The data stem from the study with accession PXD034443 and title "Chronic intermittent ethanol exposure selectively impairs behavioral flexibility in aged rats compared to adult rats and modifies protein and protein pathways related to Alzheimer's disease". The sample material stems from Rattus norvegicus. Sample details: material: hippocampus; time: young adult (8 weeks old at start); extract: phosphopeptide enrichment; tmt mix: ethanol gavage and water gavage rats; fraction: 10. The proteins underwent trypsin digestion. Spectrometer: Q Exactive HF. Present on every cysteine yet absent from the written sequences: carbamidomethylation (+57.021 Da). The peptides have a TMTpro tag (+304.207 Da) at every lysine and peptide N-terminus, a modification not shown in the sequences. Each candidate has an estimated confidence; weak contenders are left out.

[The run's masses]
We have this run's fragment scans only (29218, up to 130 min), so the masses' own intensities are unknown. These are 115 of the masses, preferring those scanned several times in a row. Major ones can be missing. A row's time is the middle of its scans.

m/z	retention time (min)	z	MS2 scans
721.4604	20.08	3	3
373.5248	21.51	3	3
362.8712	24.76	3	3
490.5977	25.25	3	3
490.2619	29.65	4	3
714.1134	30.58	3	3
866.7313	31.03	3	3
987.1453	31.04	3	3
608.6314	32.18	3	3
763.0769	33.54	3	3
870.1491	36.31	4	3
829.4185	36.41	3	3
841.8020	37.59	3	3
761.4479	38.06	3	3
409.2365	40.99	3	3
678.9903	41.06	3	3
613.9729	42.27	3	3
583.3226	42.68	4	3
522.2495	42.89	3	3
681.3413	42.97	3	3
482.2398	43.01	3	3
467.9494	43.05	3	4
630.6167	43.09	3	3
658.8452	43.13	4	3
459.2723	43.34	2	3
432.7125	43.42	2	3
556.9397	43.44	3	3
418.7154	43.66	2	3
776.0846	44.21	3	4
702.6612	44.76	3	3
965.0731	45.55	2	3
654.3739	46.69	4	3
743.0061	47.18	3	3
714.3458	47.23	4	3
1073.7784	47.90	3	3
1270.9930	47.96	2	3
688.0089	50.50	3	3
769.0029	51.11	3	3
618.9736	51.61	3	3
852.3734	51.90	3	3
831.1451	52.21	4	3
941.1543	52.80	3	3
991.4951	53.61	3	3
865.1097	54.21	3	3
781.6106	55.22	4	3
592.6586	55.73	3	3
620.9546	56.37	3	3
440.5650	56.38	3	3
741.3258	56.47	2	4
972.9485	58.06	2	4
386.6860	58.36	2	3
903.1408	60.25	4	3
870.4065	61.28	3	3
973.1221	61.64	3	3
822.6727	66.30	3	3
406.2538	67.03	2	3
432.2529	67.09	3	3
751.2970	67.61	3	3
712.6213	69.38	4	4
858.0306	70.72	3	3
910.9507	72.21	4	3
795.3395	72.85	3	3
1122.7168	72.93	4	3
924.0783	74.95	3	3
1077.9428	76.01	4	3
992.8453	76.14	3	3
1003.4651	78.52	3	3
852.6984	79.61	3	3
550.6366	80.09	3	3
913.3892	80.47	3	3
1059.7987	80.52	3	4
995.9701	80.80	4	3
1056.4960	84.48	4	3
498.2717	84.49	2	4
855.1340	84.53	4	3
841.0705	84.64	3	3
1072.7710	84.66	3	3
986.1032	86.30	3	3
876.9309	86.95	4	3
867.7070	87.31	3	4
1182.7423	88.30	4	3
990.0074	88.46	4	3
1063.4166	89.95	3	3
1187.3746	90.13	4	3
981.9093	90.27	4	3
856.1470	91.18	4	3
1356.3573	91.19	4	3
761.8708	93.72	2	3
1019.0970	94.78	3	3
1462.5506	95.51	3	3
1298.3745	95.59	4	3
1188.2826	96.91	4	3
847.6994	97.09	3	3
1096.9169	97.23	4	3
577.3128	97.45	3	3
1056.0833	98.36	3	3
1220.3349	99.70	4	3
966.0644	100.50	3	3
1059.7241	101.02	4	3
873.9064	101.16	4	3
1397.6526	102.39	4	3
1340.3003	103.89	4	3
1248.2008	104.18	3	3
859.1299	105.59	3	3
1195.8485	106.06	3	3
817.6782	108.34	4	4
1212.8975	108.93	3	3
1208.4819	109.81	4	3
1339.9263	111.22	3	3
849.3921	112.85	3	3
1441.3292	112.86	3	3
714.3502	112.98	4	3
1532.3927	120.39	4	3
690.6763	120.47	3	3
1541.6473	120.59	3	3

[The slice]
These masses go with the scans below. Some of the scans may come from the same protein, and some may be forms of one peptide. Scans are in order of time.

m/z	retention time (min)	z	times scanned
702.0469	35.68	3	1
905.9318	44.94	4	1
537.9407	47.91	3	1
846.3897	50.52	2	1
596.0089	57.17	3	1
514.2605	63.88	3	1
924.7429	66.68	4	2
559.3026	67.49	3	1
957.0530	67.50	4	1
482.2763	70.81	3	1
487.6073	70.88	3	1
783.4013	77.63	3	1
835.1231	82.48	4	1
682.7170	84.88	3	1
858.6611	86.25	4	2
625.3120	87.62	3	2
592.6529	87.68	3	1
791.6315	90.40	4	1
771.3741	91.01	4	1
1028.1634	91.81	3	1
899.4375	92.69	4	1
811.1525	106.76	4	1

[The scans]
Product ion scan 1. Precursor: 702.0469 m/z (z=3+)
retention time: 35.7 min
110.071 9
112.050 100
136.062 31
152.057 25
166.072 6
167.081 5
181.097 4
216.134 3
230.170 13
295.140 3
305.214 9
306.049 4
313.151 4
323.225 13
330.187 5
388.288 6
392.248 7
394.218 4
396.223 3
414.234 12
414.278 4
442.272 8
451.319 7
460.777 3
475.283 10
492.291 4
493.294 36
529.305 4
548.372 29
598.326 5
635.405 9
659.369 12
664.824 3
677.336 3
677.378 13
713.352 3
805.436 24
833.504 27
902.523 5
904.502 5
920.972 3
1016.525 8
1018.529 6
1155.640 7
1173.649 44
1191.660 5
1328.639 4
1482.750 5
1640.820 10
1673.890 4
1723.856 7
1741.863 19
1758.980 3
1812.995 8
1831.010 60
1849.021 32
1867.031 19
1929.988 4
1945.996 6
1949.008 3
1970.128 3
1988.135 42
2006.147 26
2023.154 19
Matched peaks: 1173.649 [y8], 548.372 [y2], 475.283 [y6 2+], 305.214 [intact tag], 110.071 [imm H], 442.272 [b1], 1155.640 [y8-H2O], 451.319 [y1], 529.305 [b2], 414.278 [a1]
Best candidate: HSISSDHSNVSTPK
ID confidence: 0.55
Next best: none in contention
Protein: Regulator of G-protein signaling 12 (Rgs12, O08774), if the peptide is right

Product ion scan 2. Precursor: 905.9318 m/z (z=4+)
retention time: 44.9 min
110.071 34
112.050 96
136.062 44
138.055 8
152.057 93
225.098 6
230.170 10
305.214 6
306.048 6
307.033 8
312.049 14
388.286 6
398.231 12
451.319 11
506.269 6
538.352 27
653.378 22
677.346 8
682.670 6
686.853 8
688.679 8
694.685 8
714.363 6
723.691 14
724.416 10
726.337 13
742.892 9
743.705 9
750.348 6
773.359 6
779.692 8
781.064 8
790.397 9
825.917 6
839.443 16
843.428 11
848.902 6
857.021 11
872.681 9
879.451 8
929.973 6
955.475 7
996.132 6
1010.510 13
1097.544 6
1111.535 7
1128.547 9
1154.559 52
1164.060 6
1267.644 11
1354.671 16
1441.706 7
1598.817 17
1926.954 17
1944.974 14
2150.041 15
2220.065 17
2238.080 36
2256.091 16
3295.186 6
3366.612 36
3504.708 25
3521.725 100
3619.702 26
Matched peaks: 1154.559 [y9], 110.071 [imm H], 538.352 [y2], 653.378 [y3], 1598.817 [b12-H3PO4], 839.443 [y5], 1354.671 [y11], 2256.091 [b19-H3PO4], 1944.974 [b16-H3PO4], 726.337 [b10-H2O 2+], 1010.510 [y7], 398.231 [b4-H3PO4 2+], 1267.644 [y10], 843.428 [b13-H3PO4 2+], 451.319 [y1], 724.416 [y4], 1128.547 [b19-H3PO4 2+], 742.892 [b11-H3PO4 2+], 1111.535 [y20-NH3 2+], 1441.706 [y12], 1097.544 [y8], 848.902 [b12 2+], 305.214 [intact tag], 506.269 [b6-H3PO4 2+]
Best candidate: RQHS[+79.9663]SESVSSINSATSHSSIGSGNDADSK
ID confidence: 0.95
Next best: none in contention
Protein: Neuron navigator 3 (Nav3, A0A8I6ANV3)

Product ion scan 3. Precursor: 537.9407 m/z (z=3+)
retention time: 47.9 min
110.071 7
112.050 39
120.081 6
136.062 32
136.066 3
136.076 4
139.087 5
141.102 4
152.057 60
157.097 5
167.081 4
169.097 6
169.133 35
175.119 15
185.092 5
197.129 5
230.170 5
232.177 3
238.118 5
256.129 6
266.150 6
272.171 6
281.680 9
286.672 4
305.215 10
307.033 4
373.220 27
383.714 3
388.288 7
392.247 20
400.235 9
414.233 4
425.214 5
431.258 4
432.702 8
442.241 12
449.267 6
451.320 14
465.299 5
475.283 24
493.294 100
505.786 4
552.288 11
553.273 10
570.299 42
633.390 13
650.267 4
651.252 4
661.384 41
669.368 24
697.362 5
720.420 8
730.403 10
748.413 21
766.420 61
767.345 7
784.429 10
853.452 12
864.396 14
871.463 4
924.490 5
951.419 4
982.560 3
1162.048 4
Matched peaks: 493.294 [b2], 766.420 [y7-H3PO4], 570.299 [y5-H3PO4], 661.384 [b4], 169.133 [internal-PV-CO], 373.220 [y3], 475.283 [b2-H2O], 669.368 [y6-H3PO4], 748.413 [b5], 392.247 [b1], 175.119 [y1], 864.396 [y7], 633.390 [a4], 442.241 [y4-H3PO4], 853.452 [y8-H3PO4], 730.403 [b5-H2O], 305.215 [intact tag], 432.702 [y7 2+], 720.420 [a5], 767.345 [y6], 169.097 [internal-PA], 256.129 [internal-PAS], 157.097 [internal-SP-CO], 238.118 [internal-PAS-H2O], 465.299 [a2], 924.490 [y9-H3PO4], 185.092 [internal-SP], 197.129 [internal-PV], 650.267 [y5-H2O], 141.102 [internal-PA-CO], 167.081 [internal-SP-H2O], 651.252 [y5-NH3], 383.714 [y7-H3PO4 2+]
Best candidate: STPASPVQS[+79.9663]PTR
ID confidence: 0.98
Next best: none in contention
Protein: Beta-adducin (Add2, Q05764)

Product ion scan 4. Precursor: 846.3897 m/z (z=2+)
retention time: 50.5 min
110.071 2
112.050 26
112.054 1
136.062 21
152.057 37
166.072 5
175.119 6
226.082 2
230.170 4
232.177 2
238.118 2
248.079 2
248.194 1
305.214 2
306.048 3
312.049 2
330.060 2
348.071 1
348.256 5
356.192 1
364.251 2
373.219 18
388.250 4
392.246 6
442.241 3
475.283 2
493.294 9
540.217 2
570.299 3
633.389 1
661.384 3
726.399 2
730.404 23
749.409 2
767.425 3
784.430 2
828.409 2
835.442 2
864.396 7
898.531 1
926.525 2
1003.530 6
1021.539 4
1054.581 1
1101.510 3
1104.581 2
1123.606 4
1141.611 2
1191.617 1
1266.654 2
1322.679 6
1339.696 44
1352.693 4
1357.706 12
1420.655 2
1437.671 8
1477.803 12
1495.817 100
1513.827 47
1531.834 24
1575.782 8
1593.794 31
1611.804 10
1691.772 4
Against scan 3, this peptide measures about 79.96 Da heavier. The peaks in common include that scan's b1, b2, b4, y1, y3 and y7.
Matched peaks: 730.404 [b5-H3PO4], 373.219 [y3], 493.294 [b2], 864.396 [y7], 175.119 [y1], 392.246 [b1], 1691.772 [p], 442.241 [y4-H3PO4], 570.299 [y5-H3PO4], 1101.510 [y10-H3PO4], 661.384 [b4], 475.283 [b2-H2O], 540.217 [y4], 926.525 [b7-H3PO4], 305.214 [intact tag], 364.251 [a1], 356.192 [y3-NH3], 633.389 [a4], 1054.581 [b8-H3PO4]
Best candidate: STPAS[+79.9663]PVQS[+79.9663]PTR
ID confidence: 0.99
Next best: none in contention
Protein: Beta-adducin (Add2, Q05764)

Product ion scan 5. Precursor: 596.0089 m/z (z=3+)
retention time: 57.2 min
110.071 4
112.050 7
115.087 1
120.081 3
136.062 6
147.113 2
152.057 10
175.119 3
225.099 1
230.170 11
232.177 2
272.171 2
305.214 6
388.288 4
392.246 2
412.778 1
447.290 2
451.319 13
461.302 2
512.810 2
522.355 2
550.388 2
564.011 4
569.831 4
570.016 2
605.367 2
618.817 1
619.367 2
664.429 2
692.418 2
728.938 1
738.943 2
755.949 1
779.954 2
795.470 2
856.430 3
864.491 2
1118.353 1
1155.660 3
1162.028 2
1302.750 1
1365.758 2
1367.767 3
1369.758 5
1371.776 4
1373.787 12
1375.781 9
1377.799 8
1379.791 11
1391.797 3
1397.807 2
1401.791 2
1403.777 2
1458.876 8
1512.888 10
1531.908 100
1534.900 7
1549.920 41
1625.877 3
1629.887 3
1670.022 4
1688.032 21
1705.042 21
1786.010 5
Matched peaks: 451.319 [y1], 305.214 [intact tag], 1786.010 [p], 569.831 [b5-H3PO4 2+], 664.429 [y3], 550.388 [y2], 619.367 [b6-H3PO4 2+], 864.491 [y5-H3PO4], 392.246 [b1], 795.470 [y4], 512.810 [b4-H3PO4 2+], 447.290 [b3-H3PO4 2+], 618.817 [b5 2+], 412.778 [b2 2+]
Best candidate: SKS[+79.9663]MNVK
ID confidence: 0.90
Next best: none in contention
Protein: Neuron navigator 3 (Nav3, A0A8I6ANV3)

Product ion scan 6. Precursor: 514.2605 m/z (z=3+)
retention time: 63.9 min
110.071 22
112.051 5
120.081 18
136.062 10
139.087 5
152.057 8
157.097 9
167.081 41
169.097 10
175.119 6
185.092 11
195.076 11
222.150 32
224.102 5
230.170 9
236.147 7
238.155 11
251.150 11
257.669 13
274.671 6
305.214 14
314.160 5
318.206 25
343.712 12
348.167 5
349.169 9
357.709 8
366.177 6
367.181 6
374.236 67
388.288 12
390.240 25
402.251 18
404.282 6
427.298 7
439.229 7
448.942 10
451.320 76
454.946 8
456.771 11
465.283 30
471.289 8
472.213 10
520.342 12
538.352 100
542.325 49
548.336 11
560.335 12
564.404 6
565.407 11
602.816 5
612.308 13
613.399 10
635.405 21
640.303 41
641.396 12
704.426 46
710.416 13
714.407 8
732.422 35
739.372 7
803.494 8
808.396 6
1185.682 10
Matched peaks: 538.352 [y2], 451.320 [y1], 542.325 [b3-H3PO4], 704.426 [y4-H3PO4], 640.303 [b3], 167.081 [internal-PS-H2O], 318.206 [y3 2+], 635.405 [y3], 402.251 [y5-H3PO4 2+], 305.214 [intact tag], 612.308 [a3], 641.396 [b4-H3PO4], 520.342 [y2-H2O], 185.092 [internal-PS], 169.097 [internal-PA], 472.213 [b1], 157.097 [internal-PS-CO], 803.494 [y5-H3PO4], 471.289 [b2-H3PO4], 739.372 [b4], 808.396 [b5-H3PO4]
Best candidate: S[+79.9663]PAVS[+79.9663]PSK
ID confidence: 0.99
Next best: none in contention
Protein: Beta-adducin (Add2, Q05764)

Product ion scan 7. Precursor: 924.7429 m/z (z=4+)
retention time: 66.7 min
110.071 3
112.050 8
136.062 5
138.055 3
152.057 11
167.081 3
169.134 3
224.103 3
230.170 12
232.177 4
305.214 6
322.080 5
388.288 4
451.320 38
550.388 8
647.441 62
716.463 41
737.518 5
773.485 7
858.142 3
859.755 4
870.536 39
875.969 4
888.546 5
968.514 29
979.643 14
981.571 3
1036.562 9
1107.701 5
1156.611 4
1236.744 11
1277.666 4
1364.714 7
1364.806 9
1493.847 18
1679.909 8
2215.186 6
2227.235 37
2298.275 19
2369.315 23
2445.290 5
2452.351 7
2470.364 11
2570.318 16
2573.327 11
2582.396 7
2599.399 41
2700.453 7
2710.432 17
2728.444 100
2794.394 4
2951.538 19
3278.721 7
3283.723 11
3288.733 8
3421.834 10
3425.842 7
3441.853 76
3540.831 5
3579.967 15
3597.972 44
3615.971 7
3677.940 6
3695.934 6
Matched peaks: 2728.444 [b16], 647.441 [y3], 2599.399 [b15], 716.463 [y4-H3PO4], 870.536 [y6-H3PO4], 451.320 [y1], 2227.235 [b11], 968.514 [y6], 2369.315 [b13], 2298.275 [b12], 2951.538 [b19-H3PO4], 1493.847 [b7], 2710.432 [b16-H2O], 979.643 [b3], 1236.744 [b5], 2470.364 [b14], 1364.806 [b6], 550.388 [y2], 1679.909 [b9], 2452.351 [b14-H2O], 1364.714 [b16 2+], 2700.453 [a16], 773.485 [y5-H3PO4], 2582.396 [b15-NH3], 3695.934 [p], 305.214 [intact tag], 322.080 [internal-PGS[+79.9663]], 737.518 [b1], 1107.701 [b4]
Best candidate: KLEQEQEGEKDAATEEPGS[+79.9663]PVK
ID confidence: 0.99
Next best: none in contention
Protein: Beta-adducin (Add2, Q05764)

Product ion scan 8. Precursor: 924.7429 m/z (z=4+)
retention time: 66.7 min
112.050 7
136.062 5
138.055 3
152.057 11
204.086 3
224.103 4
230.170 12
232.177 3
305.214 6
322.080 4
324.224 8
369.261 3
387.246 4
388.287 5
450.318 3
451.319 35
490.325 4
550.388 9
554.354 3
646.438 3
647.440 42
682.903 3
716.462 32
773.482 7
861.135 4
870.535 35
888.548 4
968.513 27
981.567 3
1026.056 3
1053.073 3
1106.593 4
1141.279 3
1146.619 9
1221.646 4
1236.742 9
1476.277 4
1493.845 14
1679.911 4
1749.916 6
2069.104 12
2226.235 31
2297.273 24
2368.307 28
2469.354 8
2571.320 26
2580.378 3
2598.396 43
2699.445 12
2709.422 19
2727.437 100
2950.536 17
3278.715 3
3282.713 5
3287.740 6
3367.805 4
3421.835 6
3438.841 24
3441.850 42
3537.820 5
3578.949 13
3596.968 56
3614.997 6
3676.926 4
The same precursor as scan 7 and at about the same time. Recurring here: that scan's b5, b7, b9, y1, y2, y3 and y6.
Matched peaks: 647.440 [y3], 870.535 [y6-H3PO4], 451.319 [y1], 716.462 [y4-H3PO4], 968.513 [y6], 1493.845 [b7], 1236.742 [b5], 550.388 [y2], 324.224 [y3 2+], 773.482 [y5-H3PO4], 305.214 [intact tag], 387.246 [y5-H3PO4 2+], 322.080 [internal-PGS[+79.9663]], 1679.911 [b9], 1476.277 [b19-H3PO4 2+], 490.325 [b3 2+], 554.354 [b4 2+], 1053.073 [y15-H3PO4 2+], 369.261 [b1 2+], 682.903 [b6 2+]
Best candidate: KLEQEQEGEKDAATEEPGS[+79.9663]PVK
ID confidence: 0.99
Next best: none in contention
Protein: Beta-adducin (Add2, Q05764)

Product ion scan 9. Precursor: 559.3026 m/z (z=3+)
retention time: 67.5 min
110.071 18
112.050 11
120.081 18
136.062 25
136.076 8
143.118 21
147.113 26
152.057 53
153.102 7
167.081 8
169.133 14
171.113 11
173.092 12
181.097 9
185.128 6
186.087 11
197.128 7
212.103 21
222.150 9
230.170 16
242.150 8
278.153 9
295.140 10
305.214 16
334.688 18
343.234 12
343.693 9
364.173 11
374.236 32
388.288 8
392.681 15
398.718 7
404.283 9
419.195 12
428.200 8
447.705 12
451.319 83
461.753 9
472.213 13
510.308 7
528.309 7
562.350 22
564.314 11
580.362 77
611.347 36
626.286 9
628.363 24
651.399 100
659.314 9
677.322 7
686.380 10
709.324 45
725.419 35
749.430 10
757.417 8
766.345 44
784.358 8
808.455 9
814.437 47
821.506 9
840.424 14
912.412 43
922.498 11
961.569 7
Matched peaks: 651.399 [y3], 451.319 [y1], 580.362 [y2], 814.437 [b7-H3PO4], 709.324 [b4-H2O], 766.345 [b5-H2O], 912.412 [b7], 374.236 [y4-NH3 2+], 562.350 [y2-H2O], 143.118 [internal-GL-CO], 305.214 [intact tag], 472.213 [b1], 171.113 [internal-GL], 186.087 [internal-GAG], 686.380 [b5-H3PO4], 821.506 [y5], 626.286 [b3], 757.417 [b6-H3PO4], 242.150 [internal-AGL], 784.358 [b5], 528.309 [b3-H3PO4], 185.128 [internal-LA]
Best candidate: S[+79.9663]PGTGAGLAEK
ID confidence: 0.99
Next best: none in contention
Protein: Gap junction beta-1 protein (Gjb1, P08033)

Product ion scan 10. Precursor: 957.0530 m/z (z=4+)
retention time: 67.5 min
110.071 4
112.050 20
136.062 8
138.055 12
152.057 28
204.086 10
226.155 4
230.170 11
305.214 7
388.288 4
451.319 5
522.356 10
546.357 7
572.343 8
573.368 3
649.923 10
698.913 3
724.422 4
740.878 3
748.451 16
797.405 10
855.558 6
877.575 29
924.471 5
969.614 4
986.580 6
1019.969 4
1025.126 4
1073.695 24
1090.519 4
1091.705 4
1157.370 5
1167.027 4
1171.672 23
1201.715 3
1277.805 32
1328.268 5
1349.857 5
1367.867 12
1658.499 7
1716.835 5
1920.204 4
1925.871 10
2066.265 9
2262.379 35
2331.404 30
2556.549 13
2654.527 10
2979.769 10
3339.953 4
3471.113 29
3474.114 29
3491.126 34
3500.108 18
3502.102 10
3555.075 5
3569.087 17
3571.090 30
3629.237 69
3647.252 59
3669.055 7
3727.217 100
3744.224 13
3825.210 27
Matched peaks: none
Best candidate: no confident match

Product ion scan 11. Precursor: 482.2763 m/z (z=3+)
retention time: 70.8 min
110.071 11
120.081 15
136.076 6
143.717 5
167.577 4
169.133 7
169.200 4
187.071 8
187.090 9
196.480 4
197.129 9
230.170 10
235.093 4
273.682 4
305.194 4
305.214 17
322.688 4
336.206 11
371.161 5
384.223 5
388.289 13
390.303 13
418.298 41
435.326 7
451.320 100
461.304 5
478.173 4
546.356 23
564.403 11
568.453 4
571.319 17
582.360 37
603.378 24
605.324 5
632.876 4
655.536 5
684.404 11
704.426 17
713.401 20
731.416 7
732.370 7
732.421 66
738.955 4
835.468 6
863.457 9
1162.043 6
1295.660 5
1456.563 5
Matched peaks: 451.320 [y1], 732.421 [b4], 418.298 [b1], 582.360 [y2], 603.378 [b3], 546.356 [b2], 713.401 [y3], 704.426 [a4], 305.214 [intact tag], 390.303 [a1], 863.457 [b5], 187.071 [internal-GE], 835.468 [a5]
Best candidate: LQGEMMK
ID confidence: 0.99
Next best: none in contention
Protein: Vesicle-associated membrane protein-associated protein A (Vapa, Q9Z270)

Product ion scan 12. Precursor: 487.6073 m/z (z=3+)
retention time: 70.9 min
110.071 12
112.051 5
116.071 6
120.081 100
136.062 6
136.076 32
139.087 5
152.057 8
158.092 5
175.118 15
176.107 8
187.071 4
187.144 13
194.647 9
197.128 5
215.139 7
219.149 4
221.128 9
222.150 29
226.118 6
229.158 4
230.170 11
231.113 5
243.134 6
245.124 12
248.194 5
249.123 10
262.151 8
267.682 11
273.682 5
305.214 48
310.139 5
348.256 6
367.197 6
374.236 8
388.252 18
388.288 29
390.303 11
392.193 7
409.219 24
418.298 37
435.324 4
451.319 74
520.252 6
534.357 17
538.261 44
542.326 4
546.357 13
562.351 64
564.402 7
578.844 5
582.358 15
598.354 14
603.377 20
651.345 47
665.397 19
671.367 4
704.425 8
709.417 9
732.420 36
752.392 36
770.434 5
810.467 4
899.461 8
Against scan 11, the neutral mass is about 15.99 Da heavier. Shared peaks include scan 11's b1, b2, b3, b4 and y1. Moved by the same mass: that scan's y2 to 598.354.
Matched peaks: 451.319 [y1], 305.214 [intact tag], 418.298 [b1], 732.420 [b4], 603.377 [b3], 665.397 [y3-CH4SO], 534.357 [y2-CH4SO], 598.354 [y2], 546.357 [b2], 390.303 [a1], 704.425 [a4]
Best candidate: LQGEMM[+15.9949]K
ID confidence: 0.55
Next best: LQGEM[+15.9949]MK 0.45
Same sequence; the site is what is uncertain.
Protein: Vesicle-associated membrane protein-associated protein A (Vapa, Q9Z270)

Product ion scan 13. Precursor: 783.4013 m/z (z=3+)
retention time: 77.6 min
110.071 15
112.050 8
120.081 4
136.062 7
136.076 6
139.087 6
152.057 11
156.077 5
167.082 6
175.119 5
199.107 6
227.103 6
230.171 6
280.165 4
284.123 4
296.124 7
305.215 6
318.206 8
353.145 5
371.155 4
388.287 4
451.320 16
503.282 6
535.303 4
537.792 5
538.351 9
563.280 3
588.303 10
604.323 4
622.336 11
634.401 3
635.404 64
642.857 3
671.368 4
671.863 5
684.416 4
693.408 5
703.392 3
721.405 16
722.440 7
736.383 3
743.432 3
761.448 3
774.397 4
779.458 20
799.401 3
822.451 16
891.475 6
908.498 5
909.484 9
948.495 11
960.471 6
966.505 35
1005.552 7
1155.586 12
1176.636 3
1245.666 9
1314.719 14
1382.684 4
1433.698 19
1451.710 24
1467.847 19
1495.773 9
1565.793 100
Matched peaks: 635.404 [y3], 966.505 [b7], 779.458 [y5], 721.405 [b4], 451.320 [y1], 822.451 [b5], 948.495 [b7-H2O], 622.336 [b3], 1245.666 [b10-H3PO4], 909.484 [b6], 538.351 [y2], 318.206 [y3 2+], 722.440 [y4], 1005.552 [y7], 891.475 [b6-H2O], 305.215 [intact tag], 227.103 [internal-PE], 199.107 [internal-PE-CO], 503.282 [y7 2+], 908.498 [y6], 693.408 [a4], 537.792 [y8-H3PO4 2+], 535.303 [b2], 371.155 [internal-PEGS], 1382.684 [y10], 671.368 [y11-H3PO4 2+], 284.123 [internal-PEG], 604.323 [b3-H2O], 1176.636 [b9], 761.448 [y5-H2O], 642.857 [y10-H3PO4 2+], 703.392 [b4-H2O]
Best candidate: TESVTSGPLS[+79.9663]PEGSPSK
ID confidence: 0.99
Next best: none in contention
Protein: Beta-adducin (Add2, Q05764)

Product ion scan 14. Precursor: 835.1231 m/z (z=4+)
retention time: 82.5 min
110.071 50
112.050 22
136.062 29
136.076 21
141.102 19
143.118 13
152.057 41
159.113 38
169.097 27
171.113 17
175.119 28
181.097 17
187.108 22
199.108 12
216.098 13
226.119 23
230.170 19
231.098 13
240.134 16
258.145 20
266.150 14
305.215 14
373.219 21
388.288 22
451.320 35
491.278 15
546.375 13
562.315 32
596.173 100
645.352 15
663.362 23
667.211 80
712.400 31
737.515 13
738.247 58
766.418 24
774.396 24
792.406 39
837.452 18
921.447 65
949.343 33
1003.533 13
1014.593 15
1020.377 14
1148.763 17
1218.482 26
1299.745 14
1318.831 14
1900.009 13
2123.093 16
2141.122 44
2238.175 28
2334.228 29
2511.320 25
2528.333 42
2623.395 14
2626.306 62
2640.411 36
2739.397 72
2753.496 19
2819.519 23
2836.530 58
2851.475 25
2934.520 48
Matched peaks: 921.447 [b6], 792.406 [b5], 562.315 [b3], 175.119 [y1], 774.396 [b5-H2O], 766.418 [y7-H3PO4], 663.362 [b4], 373.219 [y3], 491.278 [b2], 645.352 [b4-H2O], 305.215 [intact tag]
Best candidate: DAATEEPGS[+79.9663]PVKST[+79.9663]PAS[+79.9663]PVQS[+79.9663]PTR
ID confidence: 0.45
Next best: DAATEEPGS[+79.9663]PVKS[+79.9663]TPAS[+79.9663]PVQS[+79.9663]PTR 0.20; DAATEEPGS[+79.9663]PVKS[+79.9663]T[+79.9663]PASPVQS[+79.9663]PTR 0.10; DAATEEPGSPVKS[+79.9663]T[+79.9663]PAS[+79.9663]PVQS[+79.9663]PTR 0.10
Same sequence; the site is what is uncertain.
Protein: Beta-adducin (Add2, Q05764)

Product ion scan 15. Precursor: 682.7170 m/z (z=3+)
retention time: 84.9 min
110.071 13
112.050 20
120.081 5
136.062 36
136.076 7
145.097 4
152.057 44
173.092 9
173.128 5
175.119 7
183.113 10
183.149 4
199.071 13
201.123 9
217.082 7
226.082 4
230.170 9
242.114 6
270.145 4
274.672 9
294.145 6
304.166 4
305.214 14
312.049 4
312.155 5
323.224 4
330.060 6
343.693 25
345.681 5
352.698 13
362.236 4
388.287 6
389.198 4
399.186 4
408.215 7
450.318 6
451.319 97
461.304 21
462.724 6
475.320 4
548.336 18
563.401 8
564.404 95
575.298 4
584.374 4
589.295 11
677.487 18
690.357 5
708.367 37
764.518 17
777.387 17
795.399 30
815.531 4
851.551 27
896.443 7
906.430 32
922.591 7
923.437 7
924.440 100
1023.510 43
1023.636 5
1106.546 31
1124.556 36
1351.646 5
Matched peaks: 924.440 [b6], 451.319 [y1], 564.404 [y2], 1023.510 [b7], 708.367 [b4], 1124.556 [b8], 906.430 [b6-H2O], 1106.546 [b8-H2O], 795.399 [b5], 851.551 [y5], 461.304 [b2], 548.336 [b3], 677.487 [y3], 764.518 [y4], 777.387 [b5-H2O], 305.214 [intact tag], 199.071 [internal-SE-H2O], 183.113 [internal-VT-H2O], 173.092 [internal-TA], 201.123 [internal-VT], 217.082 [internal-SE], 896.443 [a6], 922.591 [y6], 1023.636 [y7], 173.128 [internal-VT-CO], 690.357 [b4-H2O], 1351.646 [b11-H2O], 145.097 [internal-TA-CO], 362.236 [b1]
Best candidate: GVSCSEVTASSLIK
ID confidence: 0.99
Next best: none in contention
Protein: Beta-adducin (Add2, Q05764)

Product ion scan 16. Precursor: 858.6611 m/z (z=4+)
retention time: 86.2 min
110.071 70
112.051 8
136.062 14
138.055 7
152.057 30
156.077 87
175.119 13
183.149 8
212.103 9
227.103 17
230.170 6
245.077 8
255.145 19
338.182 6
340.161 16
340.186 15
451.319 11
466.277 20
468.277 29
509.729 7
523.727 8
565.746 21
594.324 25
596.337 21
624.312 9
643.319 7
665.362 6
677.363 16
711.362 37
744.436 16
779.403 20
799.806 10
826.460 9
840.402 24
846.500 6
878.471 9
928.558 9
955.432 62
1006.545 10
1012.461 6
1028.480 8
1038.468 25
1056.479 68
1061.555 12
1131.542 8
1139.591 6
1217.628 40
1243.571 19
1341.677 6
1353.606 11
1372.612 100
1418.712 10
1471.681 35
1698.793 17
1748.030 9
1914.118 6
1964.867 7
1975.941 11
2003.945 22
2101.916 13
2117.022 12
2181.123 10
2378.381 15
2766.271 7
Matched peaks: 1372.612 [y21-H2O 2+], 175.119 [y1], 878.471 [y13 2+], 338.182 [y2]
Best candidate: FFACAPNY[+79.9663]SYAALCECLRRVFIYR
ID confidence: 0.25
Next best: none in contention

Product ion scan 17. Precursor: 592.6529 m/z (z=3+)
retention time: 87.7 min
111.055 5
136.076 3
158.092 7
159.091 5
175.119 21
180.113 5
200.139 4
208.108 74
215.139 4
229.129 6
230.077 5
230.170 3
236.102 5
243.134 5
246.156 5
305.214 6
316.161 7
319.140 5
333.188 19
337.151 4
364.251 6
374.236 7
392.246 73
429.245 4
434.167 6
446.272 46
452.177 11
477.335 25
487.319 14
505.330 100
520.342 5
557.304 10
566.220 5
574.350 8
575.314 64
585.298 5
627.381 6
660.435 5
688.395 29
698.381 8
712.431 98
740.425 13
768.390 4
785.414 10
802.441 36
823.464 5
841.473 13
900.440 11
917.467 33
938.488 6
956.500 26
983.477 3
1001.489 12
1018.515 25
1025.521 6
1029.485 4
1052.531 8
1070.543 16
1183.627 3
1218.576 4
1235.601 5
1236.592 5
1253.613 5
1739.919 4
Matched peaks: 505.330 [b2], 392.246 [b1], 575.314 [y5], 446.272 [y4], 802.441 [y7], 917.467 [y8], 688.395 [y6], 956.500 [b7-H2O], 477.335 [a2], 1018.515 [y9], 175.119 [y1], 333.188 [y3], 1070.543 [b8-H2O], 487.319 [b2-H2O], 740.425 [b5-H2O], 841.473 [b6-H2O], 1001.489 [y9-NH3], 900.440 [y8-NH3], 785.414 [y7-NH3], 557.304 [y5-H2O], 574.350 [b3], 316.161 [y3-NH3], 158.092 [y1-NH3], 305.214 [intact tag], 364.251 [a1], 229.129 [y2-NH3], 246.156 [y2], 243.134 [internal-LE], 230.077 [internal-DN], 1253.613 [y12-H2O], 429.245 [y4-NH3], 215.139 [internal-LE-CO], 1183.627 [b9-H2O]
Best candidate: SLS[-18.0106]SPTDNLELSAR
ID confidence: 0.65
Next best: SLSS[-18.0106]PTDNLELSAR 0.25
Same sequence; the site is what is uncertain.
Protein: ARF GTPase-activating protein GIT1 (Git1, Q9Z272)

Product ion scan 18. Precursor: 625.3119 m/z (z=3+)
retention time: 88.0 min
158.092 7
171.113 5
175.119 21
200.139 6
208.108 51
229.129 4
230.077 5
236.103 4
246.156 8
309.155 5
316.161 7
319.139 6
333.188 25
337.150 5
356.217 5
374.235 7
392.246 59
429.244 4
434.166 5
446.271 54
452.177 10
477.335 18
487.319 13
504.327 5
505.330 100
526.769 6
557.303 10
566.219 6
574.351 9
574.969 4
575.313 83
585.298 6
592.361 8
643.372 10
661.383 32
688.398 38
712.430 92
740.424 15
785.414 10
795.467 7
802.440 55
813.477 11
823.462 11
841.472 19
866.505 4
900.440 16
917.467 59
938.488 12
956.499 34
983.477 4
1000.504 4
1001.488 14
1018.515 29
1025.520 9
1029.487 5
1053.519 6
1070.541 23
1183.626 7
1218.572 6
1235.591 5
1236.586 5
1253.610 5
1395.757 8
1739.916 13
Matched peaks: 505.330 [b2], 575.313 [y5], 392.246 [b1], 917.467 [y8], 802.440 [y7], 446.271 [y4], 688.398 [y6], 661.383 [b4-H3PO4], 1018.515 [y9], 333.188 [y3], 175.119 [y1], 477.335 [a2], 900.440 [y8-NH3], 1001.488 [y9-NH3], 487.319 [b2-H2O], 785.414 [y7-NH3], 557.303 [y5-H2O], 574.351 [b3-H2O], 246.156 [y2], 592.361 [b3], 316.161 [y3-NH3], 158.092 [y1-NH3], 356.217 [internal-LEL], 230.077 [internal-DN], 429.244 [y4-NH3], 229.129 [y2-NH3], 1000.504 [y9-H2O]
Best candidate: SLSS[+79.9663]PTDNLELSAR
ID confidence: 0.95
Next best: none in contention
Protein: ARF GTPase-activating protein GIT1 (Git1, Q9Z272)

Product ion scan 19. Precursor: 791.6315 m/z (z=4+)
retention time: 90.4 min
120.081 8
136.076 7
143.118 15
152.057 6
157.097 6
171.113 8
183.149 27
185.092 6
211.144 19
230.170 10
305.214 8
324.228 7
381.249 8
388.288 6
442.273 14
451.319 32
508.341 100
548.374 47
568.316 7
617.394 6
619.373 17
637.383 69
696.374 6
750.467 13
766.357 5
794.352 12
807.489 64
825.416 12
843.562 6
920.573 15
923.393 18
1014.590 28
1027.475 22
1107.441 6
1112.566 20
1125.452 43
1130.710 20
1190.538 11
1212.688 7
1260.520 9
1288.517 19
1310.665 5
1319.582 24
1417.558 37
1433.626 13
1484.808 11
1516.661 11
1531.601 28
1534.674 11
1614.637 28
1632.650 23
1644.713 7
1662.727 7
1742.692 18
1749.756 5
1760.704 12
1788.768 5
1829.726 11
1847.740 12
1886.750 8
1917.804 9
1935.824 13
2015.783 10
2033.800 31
Matched peaks: 508.341 [y2], 637.383 [y3], 807.489 [y5], 1125.452 [b8], 1417.558 [b10], 451.319 [y1], 2033.800 [b16], 1614.637 [b12-H2O], 1531.601 [b11], 183.149 [internal-PL-CO], 1319.582 [b10-H3PO4], 1632.650 [b12], 1027.475 [b8-H3PO4], 1130.710 [y8], 1288.517 [b9], 211.144 [internal-PL], 923.393 [b6], 1742.692 [b13-H2O], 619.373 [y3-H2O], 143.118 [internal-LG-CO], 920.573 [y6], 442.273 [b1], 750.467 [y4], 1935.824 [b16-H3PO4], 1433.626 [b11-H3PO4], 794.352 [b5], 825.416 [b6-H3PO4], 1760.704 [b13], 1847.740 [b14], 1190.538 [b9-H3PO4], 1534.674 [b12-H3PO4], 1829.726 [b14-H2O], 2015.783 [b16-H2O], 1260.520 [a9], 171.113 [internal-LG], 1886.750 [b15-H2O], 305.214 [intact tag], 381.249 [internal-PLLG], 568.316 [b3-H3PO4], 1662.727 [b13-H3PO4], 324.228 [internal-PLL], 136.076 [imm Y], 696.374 [b5-H3PO4], 1107.441 [b8-H2O], 766.357 [a5], 1749.756 [b14-H3PO4]
Best candidate: HGS[+79.9663]GAESDYENTQSGEPLLGLEGK
ID confidence: 0.99
Next best: none in contention
Protein: ARF GTPase-activating protein GIT1 (Git1, Q9Z272)

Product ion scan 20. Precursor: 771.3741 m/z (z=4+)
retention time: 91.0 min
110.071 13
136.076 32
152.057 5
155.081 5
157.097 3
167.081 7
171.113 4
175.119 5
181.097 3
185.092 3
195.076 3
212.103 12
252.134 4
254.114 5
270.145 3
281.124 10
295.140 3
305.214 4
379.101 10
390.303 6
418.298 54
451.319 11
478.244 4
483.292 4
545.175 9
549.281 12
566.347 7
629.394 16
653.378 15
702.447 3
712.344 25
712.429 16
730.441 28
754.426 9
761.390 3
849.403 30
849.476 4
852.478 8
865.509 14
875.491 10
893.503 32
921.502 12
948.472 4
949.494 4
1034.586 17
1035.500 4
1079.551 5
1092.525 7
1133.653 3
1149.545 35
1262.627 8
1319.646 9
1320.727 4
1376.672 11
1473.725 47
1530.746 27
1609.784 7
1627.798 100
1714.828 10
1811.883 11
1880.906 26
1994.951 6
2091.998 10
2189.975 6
Matched peaks: 1627.798 [y17], 418.298 [b1], 1473.725 [y15], 1149.545 [y11], 136.076 [imm Y], 893.503 [b5], 849.403 [y7], 730.441 [b4], 1530.746 [y16], 1880.906 [y20-H3PO4], 712.344 [y6], 712.429 [b4-H2O], 629.394 [b3], 865.509 [a5], 110.071 [imm H], 549.281 [y5], 212.103 [internal-PN], 1811.883 [y19], 1376.672 [y14], 875.491 [b5-H2O], 379.101 [internal-PNS[+79.9663]], 1714.828 [y18], 2091.998 [y22-H3PO4], 1319.646 [y13], 1262.627 [y12], 167.081 [internal-PS-H2O], 1092.525 [y10], 1994.951 [y21-H3PO4], 2189.975 [y22], 390.303 [a1], 175.119 [y1], 155.081 [internal-PG], 305.214 [intact tag], 252.134 [internal-PGP], 478.244 [y4], 1035.500 [y9], 171.113 [internal-GL], 948.472 [y8], 702.447 [a4], 185.092 [internal-PS], 157.097 [internal-PS-CO]
Best candidate: LPNTYPNS[+79.9663]PSPGPGGLGGSVHYATMAR
ID confidence: 0.95
Next best: none in contention
Protein: Dedicator of cytokinesis 7 (Dock7, A0A8I6ACL2)

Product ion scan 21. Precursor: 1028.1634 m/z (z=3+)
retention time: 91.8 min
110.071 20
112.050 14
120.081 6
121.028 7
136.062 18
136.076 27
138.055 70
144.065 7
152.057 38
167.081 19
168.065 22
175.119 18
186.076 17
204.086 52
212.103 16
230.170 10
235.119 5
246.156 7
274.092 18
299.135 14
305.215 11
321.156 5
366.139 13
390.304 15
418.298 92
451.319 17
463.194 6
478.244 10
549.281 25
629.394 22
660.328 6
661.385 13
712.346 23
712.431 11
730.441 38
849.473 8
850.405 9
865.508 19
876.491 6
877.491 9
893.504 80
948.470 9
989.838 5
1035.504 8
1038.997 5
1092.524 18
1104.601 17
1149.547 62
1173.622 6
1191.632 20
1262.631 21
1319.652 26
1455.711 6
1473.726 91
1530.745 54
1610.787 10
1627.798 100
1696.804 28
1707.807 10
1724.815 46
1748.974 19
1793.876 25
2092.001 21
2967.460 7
Same neutral mass as scan 20, in a different charge state. A modification may sit on another residue here, which would move the fragments between the two sites. Recurring here: that scan's y9, y10, y11, y12, y13, y15, y16 and y17.
Matched peaks: 1627.798 [y17], 418.298 [b1], 1473.726 [y15], 893.504 [b5], 1149.547 [y11], 1530.745 [y16], 730.441 [b4], 136.076 [imm Y], 1319.652 [y13], 1793.876 [y19-H3PO4], 549.281 [y5], 712.346 [y6], 629.394 [b3], 2092.001 [y22-H3PO4], 1262.631 [y12], 1191.632 [b8], 110.071 [imm H], 865.508 [a5], 1092.524 [y10], 175.119 [y1], 1104.601 [b7], 212.103 [internal-PN], 390.304 [a1], 299.135 [internal-PNS], 712.431 [b4-H2O], 305.215 [intact tag], 478.244 [y4], 1610.787 [y17-NH3], 948.470 [y8], 1035.504 [y9], 246.156 [y2], 1173.622 [b8-H2O], 660.328 [y13 2+]
Best candidate: LPNTYPNSPS[+79.9663]PGPGGLGGSVHYATMAR
ID confidence: 0.98
Next best: none in contention
Protein: Dedicator of cytokinesis 7 (Dock7, A0A8I6ACL2)

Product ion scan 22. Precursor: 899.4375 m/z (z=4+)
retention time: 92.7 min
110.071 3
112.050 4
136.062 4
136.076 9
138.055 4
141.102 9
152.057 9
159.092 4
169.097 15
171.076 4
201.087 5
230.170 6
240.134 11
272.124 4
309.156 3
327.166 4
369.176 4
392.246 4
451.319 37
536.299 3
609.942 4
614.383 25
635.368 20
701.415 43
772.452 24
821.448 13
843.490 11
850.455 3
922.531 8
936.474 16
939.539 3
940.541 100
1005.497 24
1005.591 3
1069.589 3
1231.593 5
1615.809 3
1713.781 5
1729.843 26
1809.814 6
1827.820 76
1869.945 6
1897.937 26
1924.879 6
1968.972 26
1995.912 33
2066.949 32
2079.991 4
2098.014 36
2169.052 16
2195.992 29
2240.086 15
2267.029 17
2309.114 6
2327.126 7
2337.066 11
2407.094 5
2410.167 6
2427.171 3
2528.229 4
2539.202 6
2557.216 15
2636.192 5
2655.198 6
Matched peaks: 940.541 [y6], 1827.820 [b13], 701.415 [y3], 451.319 [y1], 2098.014 [b17-H3PO4], 1995.912 [b15], 2066.949 [b16], 2195.992 [b17], 1729.843 [b13-H3PO4], 1897.937 [b15-H3PO4], 1968.972 [b16-H3PO4], 614.383 [y2], 772.452 [y4], 1005.497 [b7-H3PO4], 635.368 [b4], 2267.029 [b18], 2169.052 [b18-H3PO4], 936.474 [b6], 2557.216 [b22-H3PO4], 2240.086 [b19-H3PO4], 169.097 [internal-PA], 821.448 [b5], 843.490 [y5], 240.134 [internal-PAA], 141.102 [internal-PA-CO], 136.076 [imm Y], 922.531 [y6-H2O], 2327.126 [b20-H3PO4], 2655.198 [b22], 1924.879 [b14], 1809.814 [b13-H2O], 2407.094 [b20-H2O], 201.087 [internal-AE], 1713.781 [b12], 1231.593 [b9-H3PO4], 327.166 [internal-PAAS], 369.176 [internal-PAAE], 159.092 [imm W], 392.246 [b1], 272.124 [internal-AAE], 1069.589 [y7], 1615.809 [b12-H3PO4], 536.299 [b3]
Best candidate: SSGVWDS[+79.9663]PELDRNPAAEAASTEPAASYK
ID confidence: 0.99
Next best: none in contention
Protein: Rho guanine nucleotide exchange factor 11 (Arhgef11, Q9ES67)

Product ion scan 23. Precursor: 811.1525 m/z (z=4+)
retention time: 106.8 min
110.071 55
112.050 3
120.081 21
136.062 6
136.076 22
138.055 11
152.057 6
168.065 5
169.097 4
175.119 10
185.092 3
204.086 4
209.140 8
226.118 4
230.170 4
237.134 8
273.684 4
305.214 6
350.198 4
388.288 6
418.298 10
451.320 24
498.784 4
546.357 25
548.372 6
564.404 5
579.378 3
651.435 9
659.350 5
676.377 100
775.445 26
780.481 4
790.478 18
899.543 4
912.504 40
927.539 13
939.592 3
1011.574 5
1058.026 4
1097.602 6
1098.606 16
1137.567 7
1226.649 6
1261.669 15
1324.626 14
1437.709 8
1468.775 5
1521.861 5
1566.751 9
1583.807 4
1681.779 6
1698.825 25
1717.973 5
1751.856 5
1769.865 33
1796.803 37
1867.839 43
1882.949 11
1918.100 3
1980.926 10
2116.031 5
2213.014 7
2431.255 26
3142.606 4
Matched peaks: 676.377 [y6], 110.071 [imm H], 1867.839 [b13], 912.504 [y8], 1796.803 [b12], 1769.865 [b13-H3PO4], 775.445 [y7], 1698.825 [b12-H3PO4], 546.357 [b2], 136.076 [imm Y], 120.081 [imm F], 790.478 [b4], 1098.606 [y10], 1261.669 [y11], 1324.626 [b8], 927.539 [b5], 1882.949 [b14-H3PO4], 418.298 [b1], 1980.926 [b14], 175.119 [y1], 1566.751 [b10], 1437.709 [b9], 209.140 [internal-VH-CO], 237.134 [internal-VH], 2213.014 [b16-H2O], 1226.649 [b8-H3PO4], 305.214 [intact tag], 1097.602 [b7-H3PO4], 1681.779 [b11], 1011.574 [y9], 1468.775 [b10-H3PO4], 659.350 [y6-NH3], 899.543 [a5], 1583.807 [b11-H3PO4], 226.118 [internal-QP], 498.784 [b6-H3PO4 2+], 169.097 [internal-PA]
Best candidate: LQPFHS[+79.9663]TELEDDAIYSVHVPAGLYR
ID confidence: 0.95
Next best: none in contention
Protein: ARF GTPase-activating protein GIT1 (Git1, Q9Z272)

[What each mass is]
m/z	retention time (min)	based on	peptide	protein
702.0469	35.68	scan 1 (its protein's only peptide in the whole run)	HSISSDHSNVSTPK (uncertain)	Rgs12, if the peptide is right (rests on one peptide)
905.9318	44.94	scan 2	RQHS[+79.9663]SESVSSINSATSHSSIGSGNDADSK	Nav3
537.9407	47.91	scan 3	STPASPVQS[+79.9663]PTR	Add2
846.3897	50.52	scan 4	STPAS[+79.9663]PVQS[+79.9663]PTR	Add2
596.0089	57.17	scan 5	SKS[+79.9663]MNVK	Nav3
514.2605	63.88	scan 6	S[+79.9663]PAVS[+79.9663]PSK	Add2
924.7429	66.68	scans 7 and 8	KLEQEQEGEKDAATEEPGS[+79.9663]PVK	Add2
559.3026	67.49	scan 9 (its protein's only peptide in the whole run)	S[+79.9663]PGTGAGLAEK	Gjb1 (rests on one peptide)
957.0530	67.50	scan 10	unknown	-
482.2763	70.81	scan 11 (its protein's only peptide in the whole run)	LQGEMMK	Vapa (rests on one peptide)
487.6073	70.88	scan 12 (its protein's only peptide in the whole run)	LQGEMM[+15.9949]K (site uncertain)	Vapa (rests on one peptide)
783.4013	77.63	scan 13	TESVTSGPLS[+79.9663]PEGSPSK	Add2
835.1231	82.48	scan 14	DAATEEPGS[+79.9663]PVKST[+79.9663]PAS[+79.9663]PVQS[+79.9663]PTR (site uncertain)	Add2
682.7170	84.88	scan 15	GVSCSEVTASSLIK	Add2
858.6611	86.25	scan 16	FFACAPNY[+79.9663]SYAALCECLRRVFIYR (only a guess)	-
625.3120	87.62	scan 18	SLSS[+79.9663]PTDNLELSAR	Git1
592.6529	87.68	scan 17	SLS[-18.0106]SPTDNLELSAR (site uncertain)	Git1
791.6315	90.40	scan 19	HGS[+79.9663]GAESDYENTQSGEPLLGLEGK	Git1
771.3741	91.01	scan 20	LPNTYPNS[+79.9663]PSPGPGGLGGSVHYATMAR	Dock7
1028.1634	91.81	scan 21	LPNTYPNSPS[+79.9663]PGPGGLGGSVHYATMAR	Dock7
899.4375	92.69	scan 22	SSGVWDS[+79.9663]PELDRNPAAEAASTEPAASYK	Arhgef11
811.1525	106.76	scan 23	LQPFHS[+79.9663]TELEDDAIYSVHVPAGLYR	Git1

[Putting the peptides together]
- Scans 2 and 5: 2 peptides of Neuron navigator 3 (Nav3, A0A8I6ANV3). These scans cover residues 334-340 and 1666-1694 of its 2363 residues.
- Scans 3, 4, 6, 7, 8, 13, 14 and 15: 6 peptides of Beta-adducin (Add2, Q05764). These scans cover residues 174-187, 576-609, 614-621 and 683-699 of its 725 residues.
- Scans 17, 18, 19 and 23: 3 peptides of ARF GTPase-activating protein GIT1 (Git1, Q9Z272). These scans cover residues 368-381, 540-564 and 599-622 of its 770 residues.